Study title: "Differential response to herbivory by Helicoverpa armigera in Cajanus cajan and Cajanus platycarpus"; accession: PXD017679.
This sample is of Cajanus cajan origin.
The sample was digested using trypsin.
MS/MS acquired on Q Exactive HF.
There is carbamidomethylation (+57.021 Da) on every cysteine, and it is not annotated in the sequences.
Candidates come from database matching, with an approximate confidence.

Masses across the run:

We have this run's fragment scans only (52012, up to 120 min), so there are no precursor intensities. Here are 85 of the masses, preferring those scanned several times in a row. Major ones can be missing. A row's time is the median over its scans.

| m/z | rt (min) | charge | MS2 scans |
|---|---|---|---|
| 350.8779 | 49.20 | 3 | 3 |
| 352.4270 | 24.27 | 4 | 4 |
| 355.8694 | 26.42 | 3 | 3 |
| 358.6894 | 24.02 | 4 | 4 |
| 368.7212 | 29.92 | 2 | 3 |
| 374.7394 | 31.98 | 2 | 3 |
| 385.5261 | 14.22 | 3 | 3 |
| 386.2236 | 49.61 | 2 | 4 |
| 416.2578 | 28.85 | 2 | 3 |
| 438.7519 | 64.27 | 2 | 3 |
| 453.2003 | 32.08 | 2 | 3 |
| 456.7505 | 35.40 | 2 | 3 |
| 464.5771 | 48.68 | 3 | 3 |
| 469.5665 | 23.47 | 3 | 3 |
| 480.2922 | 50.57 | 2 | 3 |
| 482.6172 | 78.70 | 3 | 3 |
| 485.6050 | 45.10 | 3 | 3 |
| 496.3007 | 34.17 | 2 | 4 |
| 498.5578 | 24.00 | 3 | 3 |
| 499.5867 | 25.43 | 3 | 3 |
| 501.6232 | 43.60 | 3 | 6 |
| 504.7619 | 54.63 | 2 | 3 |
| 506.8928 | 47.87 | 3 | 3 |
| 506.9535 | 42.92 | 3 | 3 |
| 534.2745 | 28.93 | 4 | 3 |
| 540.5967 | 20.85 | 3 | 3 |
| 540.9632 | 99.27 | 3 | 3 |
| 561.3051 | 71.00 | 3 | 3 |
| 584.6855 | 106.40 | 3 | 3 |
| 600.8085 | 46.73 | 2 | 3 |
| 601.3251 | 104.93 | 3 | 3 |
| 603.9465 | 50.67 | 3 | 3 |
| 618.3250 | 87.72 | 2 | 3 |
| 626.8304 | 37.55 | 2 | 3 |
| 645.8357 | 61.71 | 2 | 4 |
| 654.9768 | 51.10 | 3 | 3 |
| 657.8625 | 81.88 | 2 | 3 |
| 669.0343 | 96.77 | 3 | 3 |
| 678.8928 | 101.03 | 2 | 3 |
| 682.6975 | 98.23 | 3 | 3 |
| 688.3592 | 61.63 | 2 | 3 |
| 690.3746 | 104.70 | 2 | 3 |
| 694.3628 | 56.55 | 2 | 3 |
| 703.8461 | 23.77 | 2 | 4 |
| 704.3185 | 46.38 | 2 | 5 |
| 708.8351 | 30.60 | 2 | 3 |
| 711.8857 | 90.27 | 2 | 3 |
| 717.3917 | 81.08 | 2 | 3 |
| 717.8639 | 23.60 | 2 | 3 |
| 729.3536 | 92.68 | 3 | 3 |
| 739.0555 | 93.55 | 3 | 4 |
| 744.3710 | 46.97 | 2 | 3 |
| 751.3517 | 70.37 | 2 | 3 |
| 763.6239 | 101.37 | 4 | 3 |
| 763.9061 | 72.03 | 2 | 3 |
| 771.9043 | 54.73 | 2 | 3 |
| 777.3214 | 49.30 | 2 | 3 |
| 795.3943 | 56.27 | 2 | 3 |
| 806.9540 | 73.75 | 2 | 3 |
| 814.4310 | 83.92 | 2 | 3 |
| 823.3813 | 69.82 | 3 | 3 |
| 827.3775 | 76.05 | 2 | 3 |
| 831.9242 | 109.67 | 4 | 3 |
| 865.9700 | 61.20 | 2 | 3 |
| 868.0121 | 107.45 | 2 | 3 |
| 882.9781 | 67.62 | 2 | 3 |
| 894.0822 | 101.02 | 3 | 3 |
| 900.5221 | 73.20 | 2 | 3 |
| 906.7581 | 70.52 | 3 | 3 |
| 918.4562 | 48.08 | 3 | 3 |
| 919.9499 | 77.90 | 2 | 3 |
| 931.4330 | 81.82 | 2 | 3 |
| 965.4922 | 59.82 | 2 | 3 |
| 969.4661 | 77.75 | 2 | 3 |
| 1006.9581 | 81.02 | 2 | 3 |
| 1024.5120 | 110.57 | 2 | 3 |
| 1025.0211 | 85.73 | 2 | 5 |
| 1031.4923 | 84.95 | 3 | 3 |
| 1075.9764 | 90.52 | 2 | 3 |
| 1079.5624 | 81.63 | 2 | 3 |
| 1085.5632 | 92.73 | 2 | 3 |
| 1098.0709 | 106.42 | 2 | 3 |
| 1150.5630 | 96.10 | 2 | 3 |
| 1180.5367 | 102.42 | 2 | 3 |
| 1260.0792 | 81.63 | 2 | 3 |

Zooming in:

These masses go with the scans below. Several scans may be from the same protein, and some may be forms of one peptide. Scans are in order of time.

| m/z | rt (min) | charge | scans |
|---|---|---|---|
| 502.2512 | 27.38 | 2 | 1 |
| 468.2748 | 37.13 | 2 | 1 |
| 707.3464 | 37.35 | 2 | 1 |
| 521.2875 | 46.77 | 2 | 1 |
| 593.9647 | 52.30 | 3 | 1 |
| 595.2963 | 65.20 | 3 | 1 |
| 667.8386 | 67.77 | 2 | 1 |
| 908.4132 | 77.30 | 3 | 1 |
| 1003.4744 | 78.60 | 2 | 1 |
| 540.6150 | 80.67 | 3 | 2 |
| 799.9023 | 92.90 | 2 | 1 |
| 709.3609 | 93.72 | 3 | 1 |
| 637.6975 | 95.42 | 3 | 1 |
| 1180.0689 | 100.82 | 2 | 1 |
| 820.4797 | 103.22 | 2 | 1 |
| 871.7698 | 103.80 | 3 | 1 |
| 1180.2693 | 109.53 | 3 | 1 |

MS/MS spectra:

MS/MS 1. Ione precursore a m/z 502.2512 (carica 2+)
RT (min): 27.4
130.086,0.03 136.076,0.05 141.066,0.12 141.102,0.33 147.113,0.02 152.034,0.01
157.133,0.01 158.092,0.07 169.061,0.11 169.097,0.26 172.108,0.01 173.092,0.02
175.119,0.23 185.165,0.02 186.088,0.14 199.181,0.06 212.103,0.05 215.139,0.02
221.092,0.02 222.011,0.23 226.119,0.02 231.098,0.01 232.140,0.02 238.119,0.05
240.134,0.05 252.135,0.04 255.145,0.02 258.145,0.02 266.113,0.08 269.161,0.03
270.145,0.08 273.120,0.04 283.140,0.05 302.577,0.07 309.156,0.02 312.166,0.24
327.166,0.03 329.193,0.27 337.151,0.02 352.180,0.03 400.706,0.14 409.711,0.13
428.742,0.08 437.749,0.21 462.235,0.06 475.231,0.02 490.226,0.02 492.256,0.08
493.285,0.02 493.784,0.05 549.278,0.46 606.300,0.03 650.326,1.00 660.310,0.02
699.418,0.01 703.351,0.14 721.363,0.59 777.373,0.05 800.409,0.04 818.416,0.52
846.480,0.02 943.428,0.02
Possible sequences:
* ANPATGYPGR (confidence 99%)
Peaks accounted for: 650.33 y6, 721.36 y7, 818.42 y8, 549.28 y5, 141.10 PA-CO internal, 329.19 y3, 169.10 PA internal, 312.17 y3-NH3, 175.12 y1, 186.09 b2, 703.35 y7-H2O, 400.71 y8-H2O++, 409.71 y8++, 169.06 b2-NH3, 270.15 PAT internal, 266.11 b3-NH3, 492.26 y4, 158.09 a2, 283.14 b3, 136.08 imm Y, 212.10 NP internal, 252.14 PAT-H2O internal, 800.41 y8-H2O, 352.18 y7-H2O++, 327.17 PATG internal, 232.14 y2, 490.23 PATGY internal, 337.15 b4-NH3, 255.15 a3, 475.23 y4-NH3, 173.09 AT internal, 221.09 GY internal

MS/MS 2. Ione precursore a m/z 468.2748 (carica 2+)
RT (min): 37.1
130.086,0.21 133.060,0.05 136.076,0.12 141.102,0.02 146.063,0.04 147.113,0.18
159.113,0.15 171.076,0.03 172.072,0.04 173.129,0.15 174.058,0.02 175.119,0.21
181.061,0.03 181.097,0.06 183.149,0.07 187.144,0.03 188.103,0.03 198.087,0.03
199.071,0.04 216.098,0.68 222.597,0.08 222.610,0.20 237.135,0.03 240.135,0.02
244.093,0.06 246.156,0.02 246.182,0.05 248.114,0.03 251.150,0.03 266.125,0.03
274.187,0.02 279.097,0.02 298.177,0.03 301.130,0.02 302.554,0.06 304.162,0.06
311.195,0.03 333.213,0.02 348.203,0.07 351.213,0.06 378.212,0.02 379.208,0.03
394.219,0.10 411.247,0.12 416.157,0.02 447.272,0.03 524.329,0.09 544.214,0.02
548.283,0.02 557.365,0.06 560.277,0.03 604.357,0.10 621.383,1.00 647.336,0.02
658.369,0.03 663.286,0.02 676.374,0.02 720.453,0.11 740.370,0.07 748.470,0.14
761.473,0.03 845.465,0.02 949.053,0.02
Possible sequences:
* TNVPIHVR (confidence 99%)
Peaks accounted for: 621.38 y5, 216.10 b2, 175.12 y1, 411.25 y3, 720.45 y6, 394.22 y3-NH3, 604.36 y5-NH3, 524.33 y4, 348.20 PIH internal, 199.07 b2-NH3, 447.27 VPIH internal, 311.20 y5++, 188.10 a2, 237.14 HV internal, 251.15 IH internal, 198.09 b2-H2O, 274.19 y2

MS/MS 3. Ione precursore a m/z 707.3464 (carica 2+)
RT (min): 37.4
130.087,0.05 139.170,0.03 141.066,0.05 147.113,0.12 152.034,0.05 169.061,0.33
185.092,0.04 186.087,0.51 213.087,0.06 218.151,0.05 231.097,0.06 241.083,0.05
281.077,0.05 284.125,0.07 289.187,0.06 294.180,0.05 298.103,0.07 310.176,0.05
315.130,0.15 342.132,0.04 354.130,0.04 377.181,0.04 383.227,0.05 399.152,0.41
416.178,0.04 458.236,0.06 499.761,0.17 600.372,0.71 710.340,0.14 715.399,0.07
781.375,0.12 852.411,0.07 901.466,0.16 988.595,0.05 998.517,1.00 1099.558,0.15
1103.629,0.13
Possible sequences:
* GQETPGEDPTLAAK (confidence 99%)
Peaks accounted for: 998.52 y10, 600.37 y6, 186.09 b2, 399.15 b4-NH3, 169.06 b2-NH3, 499.76 y10++, 901.47 y9, 1099.56 y11, 315.13 b3, 147.11 y1, 284.13 PGE internal, 715.40 y7, 298.10 b3-NH3, 289.19 y3, 231.10 ET internal, 213.09 DP internal, 218.15 y2, 383.23 PTLA internal, 130.09 y1-NH3, 185.09 DP-CO internal, 342.13 EDP internal, 416.18 b4

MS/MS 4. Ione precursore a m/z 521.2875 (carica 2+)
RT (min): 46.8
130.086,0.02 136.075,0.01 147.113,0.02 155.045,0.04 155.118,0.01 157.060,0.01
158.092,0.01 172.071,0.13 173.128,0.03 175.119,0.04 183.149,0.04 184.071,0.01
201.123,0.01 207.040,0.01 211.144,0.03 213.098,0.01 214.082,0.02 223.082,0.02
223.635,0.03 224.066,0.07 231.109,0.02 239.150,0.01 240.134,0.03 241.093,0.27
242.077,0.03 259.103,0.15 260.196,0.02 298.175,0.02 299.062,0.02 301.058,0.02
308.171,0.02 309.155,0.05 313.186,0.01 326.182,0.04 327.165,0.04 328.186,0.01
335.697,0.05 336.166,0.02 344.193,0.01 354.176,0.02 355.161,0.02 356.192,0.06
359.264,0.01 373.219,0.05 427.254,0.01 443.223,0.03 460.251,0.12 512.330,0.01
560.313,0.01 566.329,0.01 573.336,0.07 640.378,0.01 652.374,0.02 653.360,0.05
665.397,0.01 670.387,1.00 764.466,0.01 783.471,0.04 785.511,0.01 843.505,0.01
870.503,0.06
Possible sequences:
* GNSLPLSPTR (confidence 99%)
Peaks accounted for: 670.39 y6, 241.09 b3-H2O, 259.10 b3, 172.07 b2, 460.25 y4, 573.34 y5, 356.19 y3-NH3, 870.50 y8, 373.22 y3, 335.70 y6++, 653.36 y6-NH3, 783.47 y7, 155.05 b2-NH3, 183.15 LP-CO internal, 175.12 y1, 211.14 LP internal, 443.22 y4-NH3, 242.08 b3-NH3, 173.13 SL-CO internal, 354.18 b4-H2O, 652.37 y6-H2O, 298.18 SLP internal, 231.11 a3, 355.16 b4-NH3, 201.12 SL internal, 158.09 y1-NH3

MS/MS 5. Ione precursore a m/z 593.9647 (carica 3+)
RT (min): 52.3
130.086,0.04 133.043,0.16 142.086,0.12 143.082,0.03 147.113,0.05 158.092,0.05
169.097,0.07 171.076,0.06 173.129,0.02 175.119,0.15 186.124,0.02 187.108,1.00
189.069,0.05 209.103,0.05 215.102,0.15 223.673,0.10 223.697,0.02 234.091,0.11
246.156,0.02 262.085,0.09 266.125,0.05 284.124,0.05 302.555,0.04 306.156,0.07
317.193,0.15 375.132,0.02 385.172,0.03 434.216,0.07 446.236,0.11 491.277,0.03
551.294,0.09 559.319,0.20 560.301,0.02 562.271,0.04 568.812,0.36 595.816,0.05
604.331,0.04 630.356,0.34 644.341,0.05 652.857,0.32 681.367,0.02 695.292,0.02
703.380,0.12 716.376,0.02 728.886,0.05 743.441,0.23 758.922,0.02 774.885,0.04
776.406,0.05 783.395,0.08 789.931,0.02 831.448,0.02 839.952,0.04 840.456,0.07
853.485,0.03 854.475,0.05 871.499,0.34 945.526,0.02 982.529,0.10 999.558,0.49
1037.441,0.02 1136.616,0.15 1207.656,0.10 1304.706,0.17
Possible sequences:
* DVCTPAHQQLALEAAR (confidence 99%)
Peaks accounted for: 187.11 a2, 999.56 y9, 568.81 y10++, 871.50 y8, 630.36 y6, 652.86 y12++, 743.44 y7, 559.32 y5, 1304.71 y12, 133.04 imm C(cam), 215.10 b2, 317.19 y3, 1136.62 y10, 175.12 y1, 703.38 y13++, 446.24 y4, 234.09 CT-CO internal, 982.53 y9-NH3, 1207.66 y11, 262.09 CT internal, 783.40 y14++, 434.22 PAHQ internal, 306.16 PAH internal, 169.10 PA internal, 266.13 HQ internal, 644.34 y12-NH3++, 595.82 y11-NH3++, 854.48 y8-NH3, 209.10 AH internal, 158.09 y1-NH3, 604.33 y11++, 774.89 y14-NH3++, 562.27 PAHQQ internal, 143.08 AA internal, 491.28 y9-H2O++, 853.49 y8-H2O, 246.16 y2, 1037.44 b9, 560.30 y10-NH3++, 375.13 b3

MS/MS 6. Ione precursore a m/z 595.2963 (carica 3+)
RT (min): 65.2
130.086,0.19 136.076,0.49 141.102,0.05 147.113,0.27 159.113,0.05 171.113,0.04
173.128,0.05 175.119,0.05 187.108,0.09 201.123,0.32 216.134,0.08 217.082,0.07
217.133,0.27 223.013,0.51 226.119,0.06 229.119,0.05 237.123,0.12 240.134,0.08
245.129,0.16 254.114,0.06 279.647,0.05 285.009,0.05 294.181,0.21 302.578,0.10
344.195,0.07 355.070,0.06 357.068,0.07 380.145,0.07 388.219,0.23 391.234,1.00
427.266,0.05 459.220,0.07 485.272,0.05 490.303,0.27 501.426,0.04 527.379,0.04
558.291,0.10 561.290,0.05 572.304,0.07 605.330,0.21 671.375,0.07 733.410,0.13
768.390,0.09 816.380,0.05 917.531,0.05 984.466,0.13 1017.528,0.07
Possible sequences:
* VSKQDLEDTYDVPFK (confidence 99%)
Peaks accounted for: 391.23 y3, 136.08 imm Y, 201.12 DL-CO internal, 217.13 PF-CO internal, 490.30 y4, 147.11 y1, 605.33 y5, 294.18 y2, 130.09 y1-NH3, 245.13 PF internal, 984.47 y8, 558.29 b5, 187.11 b2, 768.39 y6, 216.13 SK internal, 671.38 b6, 459.22 SKQD internal, 380.15 DTY internal, 217.08 DT internal, 344.20 SKQ internal, 159.11 a2, 229.12 DL internal, 485.27 KQDL internal, 279.65 b5++

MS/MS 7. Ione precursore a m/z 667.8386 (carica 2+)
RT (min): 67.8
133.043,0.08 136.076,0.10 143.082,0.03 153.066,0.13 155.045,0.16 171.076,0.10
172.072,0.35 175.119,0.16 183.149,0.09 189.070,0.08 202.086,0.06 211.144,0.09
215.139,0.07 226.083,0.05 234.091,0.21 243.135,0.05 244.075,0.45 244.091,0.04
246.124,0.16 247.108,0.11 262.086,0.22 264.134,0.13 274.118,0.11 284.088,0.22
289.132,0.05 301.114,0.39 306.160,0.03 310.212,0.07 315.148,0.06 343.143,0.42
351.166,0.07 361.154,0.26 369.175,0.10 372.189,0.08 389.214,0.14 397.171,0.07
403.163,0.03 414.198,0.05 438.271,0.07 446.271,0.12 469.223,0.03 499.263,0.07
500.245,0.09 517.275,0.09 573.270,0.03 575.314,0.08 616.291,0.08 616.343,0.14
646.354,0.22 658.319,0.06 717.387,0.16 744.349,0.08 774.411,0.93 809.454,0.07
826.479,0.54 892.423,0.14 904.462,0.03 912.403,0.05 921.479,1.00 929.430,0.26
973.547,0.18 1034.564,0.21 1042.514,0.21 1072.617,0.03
Possible sequences:
* GNELFGAAETVAR (confidence 99%)
Peaks accounted for: 921.48 y9, 774.41 y8, 301.11 b3, 172.07 b2, 646.35 y6, 284.09 b3-NH3, 1034.56 y10, 175.12 y1, 717.39 y7, 155.05 b2-NH3, 446.27 y4, 575.31 y5, 215.14 EL-CO internal, 397.17 b4-NH3, 414.20 b4, 243.14 EL internal, 226.08 NE-H2O internal, 244.09 NE internal, 143.08 AA internal

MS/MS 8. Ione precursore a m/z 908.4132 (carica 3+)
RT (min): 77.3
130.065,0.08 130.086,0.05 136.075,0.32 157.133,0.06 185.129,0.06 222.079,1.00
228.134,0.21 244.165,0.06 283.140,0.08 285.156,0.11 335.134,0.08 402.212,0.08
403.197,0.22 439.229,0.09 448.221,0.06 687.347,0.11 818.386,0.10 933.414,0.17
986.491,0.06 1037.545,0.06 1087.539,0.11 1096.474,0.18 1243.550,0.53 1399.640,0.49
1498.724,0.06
Possible sequences:
* LNGYIVSDCDSVGVFYDNQHYTR selected as M+1 (confidence 90%)
Peaks accounted for: 1243.55 y9, 1399.64 y11, 136.08 imm Y, 228.13 b2, 1096.47 y8, 933.41 y7, 285.16 b3, 818.39 y6, 439.23 y3, 335.13 NGY internal, 448.22 b4, 1498.72 y12

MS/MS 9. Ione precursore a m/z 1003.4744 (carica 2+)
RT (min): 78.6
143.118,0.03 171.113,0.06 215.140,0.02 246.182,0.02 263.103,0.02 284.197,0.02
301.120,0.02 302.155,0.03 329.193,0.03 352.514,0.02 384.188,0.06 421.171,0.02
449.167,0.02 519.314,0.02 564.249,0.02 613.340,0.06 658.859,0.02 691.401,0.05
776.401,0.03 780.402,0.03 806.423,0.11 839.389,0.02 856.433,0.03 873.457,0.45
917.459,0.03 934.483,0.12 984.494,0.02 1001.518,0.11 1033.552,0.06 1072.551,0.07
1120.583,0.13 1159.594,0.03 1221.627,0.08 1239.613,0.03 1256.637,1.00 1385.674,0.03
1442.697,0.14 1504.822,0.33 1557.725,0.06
Possible sequences:
* LGMFDGEPSAQPYGNLGPR (confidence 99%)
Peaks accounted for: 1256.64 y12, 873.46 y8, 1442.70 y14, 1001.52 y9, 1072.55 y10, 1557.73 y15, 613.34 y6, 384.19 PSAQ internal, 171.11 b2, 143.12 a2, 1239.61 y12-NH3, 1159.59 y11, 329.19 y3, 1385.67 y13, 302.16 b3, 856.43 y8-NH3, 776.40 y7, 984.49 y9-NH3, 564.25 b5, 449.17 FDGE internal, 263.10 FD internal

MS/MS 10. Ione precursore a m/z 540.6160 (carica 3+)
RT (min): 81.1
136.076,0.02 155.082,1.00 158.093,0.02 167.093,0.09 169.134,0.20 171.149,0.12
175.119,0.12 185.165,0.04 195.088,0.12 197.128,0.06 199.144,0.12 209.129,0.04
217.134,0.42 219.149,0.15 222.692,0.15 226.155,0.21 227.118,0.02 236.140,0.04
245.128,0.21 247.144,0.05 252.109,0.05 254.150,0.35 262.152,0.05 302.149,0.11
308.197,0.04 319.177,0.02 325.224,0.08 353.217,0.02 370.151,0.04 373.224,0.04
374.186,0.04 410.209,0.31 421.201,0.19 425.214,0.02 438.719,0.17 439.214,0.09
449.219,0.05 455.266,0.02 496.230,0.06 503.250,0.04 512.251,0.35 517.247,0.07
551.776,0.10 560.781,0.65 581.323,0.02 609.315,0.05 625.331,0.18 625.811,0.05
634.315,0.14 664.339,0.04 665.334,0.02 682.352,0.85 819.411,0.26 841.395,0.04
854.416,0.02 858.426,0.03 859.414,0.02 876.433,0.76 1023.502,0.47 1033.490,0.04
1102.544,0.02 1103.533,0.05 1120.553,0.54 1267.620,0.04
Possible sequences:
* GPVVFPFGHGLSYSR (confidence 99%)
Peaks accounted for: 155.08 b2, 682.35 y6, 876.43 y8, 560.78 y10++, 1120.55 y10, 1023.50 y9, 217.13 FP-CO internal, 512.25 y4, 254.15 b3, 410.21 y7++, 819.41 y7, 245.13 FP internal, 226.16 a3, 169.13 PV-CO internal, 625.33 y5, 438.72 y8++, 219.15 VF-CO internal, 634.32 y11++, 199.14 VV internal, 195.09 GH internal, 171.15 VV-CO internal, 175.12 y1, 302.15 PFG internal, 551.78 y10-H2O++, 167.09 GH-CO internal, 325.22 a4, 197.13 PV internal, 496.23 PFGHG internal, 262.15 y2, 247.14 VF internal, 1103.53 y10-NH3, 609.32 PFGHGL internal, 449.22 FPFG internal, 252.11 GHG internal, 236.14 b3-H2O, 664.34 y6-H2O, 503.25 y9-H2O++, 1267.62 y11, 858.43 y8-H2O, 353.22 b4, 158.09 y1-NH3, 1102.54 y10-H2O, 859.41 y8-NH3, 136.08 imm Y, 425.21 y3

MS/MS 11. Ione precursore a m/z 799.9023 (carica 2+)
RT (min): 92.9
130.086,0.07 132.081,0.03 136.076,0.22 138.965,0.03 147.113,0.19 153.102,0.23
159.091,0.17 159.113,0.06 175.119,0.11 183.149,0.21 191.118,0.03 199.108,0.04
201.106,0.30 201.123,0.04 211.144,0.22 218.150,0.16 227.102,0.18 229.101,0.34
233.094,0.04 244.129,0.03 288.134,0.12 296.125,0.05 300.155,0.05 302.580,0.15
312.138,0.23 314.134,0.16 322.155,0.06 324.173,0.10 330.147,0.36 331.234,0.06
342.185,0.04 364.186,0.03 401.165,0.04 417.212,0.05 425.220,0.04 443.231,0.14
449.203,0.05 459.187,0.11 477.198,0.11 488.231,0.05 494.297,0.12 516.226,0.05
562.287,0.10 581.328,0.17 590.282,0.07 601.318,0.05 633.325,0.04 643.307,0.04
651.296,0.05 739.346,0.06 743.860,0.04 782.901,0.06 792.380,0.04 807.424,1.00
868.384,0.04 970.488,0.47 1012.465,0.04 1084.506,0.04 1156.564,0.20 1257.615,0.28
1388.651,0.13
Possible sequences:
* LPMTWYPESYLAK (confidence 99%)
Peaks accounted for: 807.42 y7, 970.49 y8, 330.15 PMT internal, 229.10 PM internal, 201.11 PM-CO internal, 1257.62 y10, 312.14 PMT-H2O internal, 136.08 imm Y, 211.14 b2, 183.15 a2, 1156.56 y9, 147.11 y1, 227.10 PE internal, 159.09 imm W, 581.33 y5, 314.13 PES internal, 218.15 y2, 443.23 b4, 1388.65 y11, 494.30 y4, 288.13 TW internal, 477.20 YPES internal, 324.17 b3-H2O, 130.09 y1-NH3, 590.28 PESYL internal, 331.23 y3, 296.13 PES-H2O internal, 516.23 PMTW internal, 425.22 b4-H2O, 792.38 b6, 342.19 b3, 201.12 y2-NH3, 199.11 PE-CO internal, 233.09 MT internal, 364.19 SYL internal

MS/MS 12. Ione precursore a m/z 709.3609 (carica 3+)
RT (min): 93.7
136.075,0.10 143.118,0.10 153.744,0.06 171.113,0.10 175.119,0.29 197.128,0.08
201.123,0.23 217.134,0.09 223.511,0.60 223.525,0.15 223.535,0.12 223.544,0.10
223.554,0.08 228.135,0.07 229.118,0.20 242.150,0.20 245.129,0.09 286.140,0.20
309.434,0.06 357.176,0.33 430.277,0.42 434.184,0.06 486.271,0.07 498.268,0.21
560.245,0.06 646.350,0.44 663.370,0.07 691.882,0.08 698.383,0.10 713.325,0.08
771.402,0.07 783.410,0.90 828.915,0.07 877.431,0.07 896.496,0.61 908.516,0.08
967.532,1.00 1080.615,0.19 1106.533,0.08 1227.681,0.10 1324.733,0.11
Possible sequences:
* AGLDLDCGPFLAIHTDAAIR (confidence 99%)
Peaks accounted for: 967.53 y9, 783.41 y7, 896.50 y8, 646.35 y6, 430.28 y4, 357.18 b4, 175.12 y1, 201.12 LD-CO internal, 229.12 LD internal, 242.15 b3, 286.14 GLD internal, 1080.62 y10, 1324.73 y12, 171.11 GL internal, 1227.68 y11, 143.12 GL-CO internal, 245.13 PF internal, 217.13 PF-CO internal, 828.92 y15++, 771.40 y14++

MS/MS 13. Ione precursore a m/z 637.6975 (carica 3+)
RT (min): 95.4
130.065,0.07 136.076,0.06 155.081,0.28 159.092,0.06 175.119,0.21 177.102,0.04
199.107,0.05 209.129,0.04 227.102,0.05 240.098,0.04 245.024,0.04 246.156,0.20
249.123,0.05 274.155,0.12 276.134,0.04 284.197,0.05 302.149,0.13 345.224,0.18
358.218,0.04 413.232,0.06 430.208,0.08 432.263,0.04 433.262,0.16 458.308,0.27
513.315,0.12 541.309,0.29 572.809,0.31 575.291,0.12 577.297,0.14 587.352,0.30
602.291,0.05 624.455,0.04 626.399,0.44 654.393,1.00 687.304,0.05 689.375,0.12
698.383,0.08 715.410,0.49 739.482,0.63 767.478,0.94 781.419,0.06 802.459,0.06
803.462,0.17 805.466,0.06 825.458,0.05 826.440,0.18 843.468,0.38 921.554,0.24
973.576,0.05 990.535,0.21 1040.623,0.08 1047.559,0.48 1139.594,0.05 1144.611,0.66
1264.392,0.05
Possible sequences:
* DRVGLLLPGFQQELVGR[+14.0157] (confidence 55%)
Peaks accounted for: 654.39 b6, 767.48 b7, 1144.61 y10, 739.48 a7, 715.41 y6, 1047.56 y9, 626.40 a6, 843.47 y7, 572.81 y10++, 587.35 y5, 541.31 b5, 155.08 PG internal, 458.31 y4, 921.55 b9, 990.54 y8, 246.16 y2, 826.44 y7-NH3, 345.22 y3, 302.15 PGF internal, 513.32 a5, 698.38 y6-NH3, 430.21 PGFQ internal, 413.23 y7-H2O++, 284.20 GLL internal, 825.46 y7-H2O, 177.10 b3-H2O++, 276.13 FQ internal

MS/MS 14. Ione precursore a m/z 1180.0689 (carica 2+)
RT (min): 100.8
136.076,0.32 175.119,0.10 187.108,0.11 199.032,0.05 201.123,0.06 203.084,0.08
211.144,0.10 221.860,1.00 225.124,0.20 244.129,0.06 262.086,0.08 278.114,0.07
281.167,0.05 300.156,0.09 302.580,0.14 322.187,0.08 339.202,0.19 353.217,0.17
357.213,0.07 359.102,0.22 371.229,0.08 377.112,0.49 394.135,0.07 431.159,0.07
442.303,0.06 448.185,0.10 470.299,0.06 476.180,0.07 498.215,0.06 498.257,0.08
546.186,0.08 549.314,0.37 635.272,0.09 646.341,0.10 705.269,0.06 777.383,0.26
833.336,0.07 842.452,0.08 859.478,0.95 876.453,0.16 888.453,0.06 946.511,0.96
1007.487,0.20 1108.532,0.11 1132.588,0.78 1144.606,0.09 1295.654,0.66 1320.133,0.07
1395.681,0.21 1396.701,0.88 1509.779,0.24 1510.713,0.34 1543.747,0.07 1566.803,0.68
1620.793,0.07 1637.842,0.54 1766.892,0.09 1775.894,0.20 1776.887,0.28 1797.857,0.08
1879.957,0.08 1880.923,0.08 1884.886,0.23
Possible sequences:
* AMYNGGQAGLTYWSPNVNIFR (confidence 99%)
Peaks accounted for: 946.51 y8, 859.48 y7, 1396.70 y11, 1132.59 y9, 1566.80 y13, 1295.65 y10, 1637.84 y14, 549.31 y4, 136.08 imm Y, 1509.78 y12, 175.12 y1, 322.19 y2, 203.08 b2, 842.45 y7-NH3, 1879.96 y17, 278.11 YN internal, 705.27 b7-NH3

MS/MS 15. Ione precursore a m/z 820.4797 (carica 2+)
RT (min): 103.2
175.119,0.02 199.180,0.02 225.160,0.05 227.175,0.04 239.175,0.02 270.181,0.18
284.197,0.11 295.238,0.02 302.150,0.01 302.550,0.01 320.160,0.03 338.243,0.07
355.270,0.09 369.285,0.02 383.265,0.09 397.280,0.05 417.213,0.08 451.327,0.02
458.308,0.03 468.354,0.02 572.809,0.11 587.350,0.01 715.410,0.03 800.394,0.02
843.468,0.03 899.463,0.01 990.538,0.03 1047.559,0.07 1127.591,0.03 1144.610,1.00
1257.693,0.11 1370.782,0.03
Possible sequences:
* VGLLLPGFQQE[+14.0157]LVGR (confidence 60%)
* VGLLLPGFQQELVGR[+14.0157] (confidence 15%)
Fragments explained for the leading candidate: 1144.61 y10, 270.18 b3, 572.81 y10++, 284.20 GLL internal, 1257.69 y11, 383.27 b4, 355.27 a4, 1047.56 y9, 397.28 GLLL internal, 227.18 LL internal, 1127.59 y10-NH3, 843.47 y7, 990.54 y8, 715.41 y6, 1370.78 y12, 175.12 y1, 199.18 LL-CO internal, 587.35 y5, 302.15 PGF internal

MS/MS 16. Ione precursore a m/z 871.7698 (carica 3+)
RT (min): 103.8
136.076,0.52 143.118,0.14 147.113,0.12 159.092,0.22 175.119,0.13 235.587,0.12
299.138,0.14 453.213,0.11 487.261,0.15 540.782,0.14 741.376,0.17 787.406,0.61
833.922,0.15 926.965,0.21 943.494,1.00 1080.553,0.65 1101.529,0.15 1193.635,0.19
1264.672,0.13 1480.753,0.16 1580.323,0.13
Possible sequences:
* LGIQGYEWWSEALHGVSNVGPGTR (confidence 90%)
Peaks accounted for: 943.49 y10, 1080.55 y11, 787.41 y8, 136.08 imm Y, 159.09 imm W, 926.97 y17++, 1193.64 y12, 1480.75 y15, 833.92 y16++, 1101.53 y20++, 487.26 y5, 143.12 a2, 540.78 y11++, 1264.67 y13, 175.12 y1

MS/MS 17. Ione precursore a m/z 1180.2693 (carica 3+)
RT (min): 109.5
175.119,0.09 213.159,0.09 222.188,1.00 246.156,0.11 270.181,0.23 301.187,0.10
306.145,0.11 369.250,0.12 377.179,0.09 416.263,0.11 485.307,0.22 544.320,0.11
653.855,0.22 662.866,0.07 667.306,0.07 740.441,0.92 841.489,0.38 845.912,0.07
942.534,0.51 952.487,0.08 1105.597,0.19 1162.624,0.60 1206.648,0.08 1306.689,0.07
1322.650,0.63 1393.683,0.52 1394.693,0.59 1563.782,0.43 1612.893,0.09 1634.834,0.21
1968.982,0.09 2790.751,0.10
Possible sequences:
* LVGVIGPNSDATVTMIGNYAGLACGYTTPVQGIAR selected as M+2 (confidence 98%)
Peaks accounted for: 740.44 y7, 1322.65 y12, 1162.62 y11, 1394.69 y13 13C, 1393.68 y13, 942.53 y9, 1563.78 y15, 841.49 y8, 270.18 b3, 1634.83 y16, 1105.60 y10, 369.25 b4, 416.26 y4, 246.16 y2, 544.32 y5, 175.12 y1, 213.16 b2, 1206.65 b13-NH3, 1306.69 b14-H2O

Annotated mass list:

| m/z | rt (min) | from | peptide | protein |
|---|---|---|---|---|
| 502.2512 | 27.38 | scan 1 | ANPATGYPGR | Beta-D-xylosidase 1 (A0A151RXL7) |
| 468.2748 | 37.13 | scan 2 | TNVPIHVR | Beta-D-xylosidase 1 (A0A151RXL7) |
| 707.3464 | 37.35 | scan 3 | GQETPGEDPTLAAK | Beta-D-xylosidase 1 (A0A151RXL7) |
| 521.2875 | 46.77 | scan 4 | GNSLPLSPTR | Beta-D-xylosidase 1 (A0A151RXL7) |
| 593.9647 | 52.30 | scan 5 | DVCTPAHQQLALEAAR | Beta-D-xylosidase 1 (A0A151RXL7) |
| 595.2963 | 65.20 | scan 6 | VSKQDLEDTYDVPFK | Beta-D-xylosidase 1 (A0A151RXL7) |
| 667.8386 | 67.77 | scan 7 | GNELFGAAETVAR | Beta-D-xylosidase 1 (A0A151RXL7) |
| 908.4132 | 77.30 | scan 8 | LNGYIVSDCDSVGVFYDNQHYTR selected as M+1 | Beta-D-xylosidase 1 (A0A151RXL7) |
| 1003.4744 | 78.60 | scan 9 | LGMFDGEPSAQPYGNLGPR | Beta-D-xylosidase 1 (A0A151RXL7) |
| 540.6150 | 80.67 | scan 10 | GPVVFPFGHGLSYSR | Beta-D-xylosidase 1 (A0A151RXL7) |
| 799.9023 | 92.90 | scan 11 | LPMTWYPESYLAK | Beta-D-xylosidase 1 (A0A151RXL7) |
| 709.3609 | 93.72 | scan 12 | AGLDLDCGPFLAIHTDAAIR | Beta-D-xylosidase 1 (A0A151RXL7) |
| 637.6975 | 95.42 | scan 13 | DRVGLLLPGFQQELVGR[+14.0157] (uncertain) | Beta-D-xylosidase 1 (A0A151RXL7), if the peptide is right |
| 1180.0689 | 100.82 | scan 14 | AMYNGGQAGLTYWSPNVNIFR | Beta-D-xylosidase 1 (A0A151RXL7) |
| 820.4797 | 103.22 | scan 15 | VGLLLPGFQQE[+14.0157]LVGR (uncertain) | Beta-D-xylosidase 1 (A0A151RXL7), if the peptide is right |
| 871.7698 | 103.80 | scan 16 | LGIQGYEWWSEALHGVSNVGPGTR | Beta-D-xylosidase 1 (A0A151RXL7) |
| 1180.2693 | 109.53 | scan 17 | LVGVIGPNSDATVTMIGNYAGLACGYTTPVQGIAR selected as M+2 | Beta-D-xylosidase 1 (A0A151RXL7) |

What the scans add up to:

- Scans 1, 2, 3, 4, 5, 6, 7, 8, 9, 10, 11, 12, 14, 16 and 17: 15 peptides of Beta-D-xylosidase 1 (KK1_031084, A0A151RXL7). These scans cover residues 48-55, 82-105, 144-164, 171-184, 231-245, 285-307, 319-338, 361-395, 405-414, 417-451, 468-480, 578-590, 600-609 and 616-630 of its 770 residues. Scans 13 and 15 may belong here too.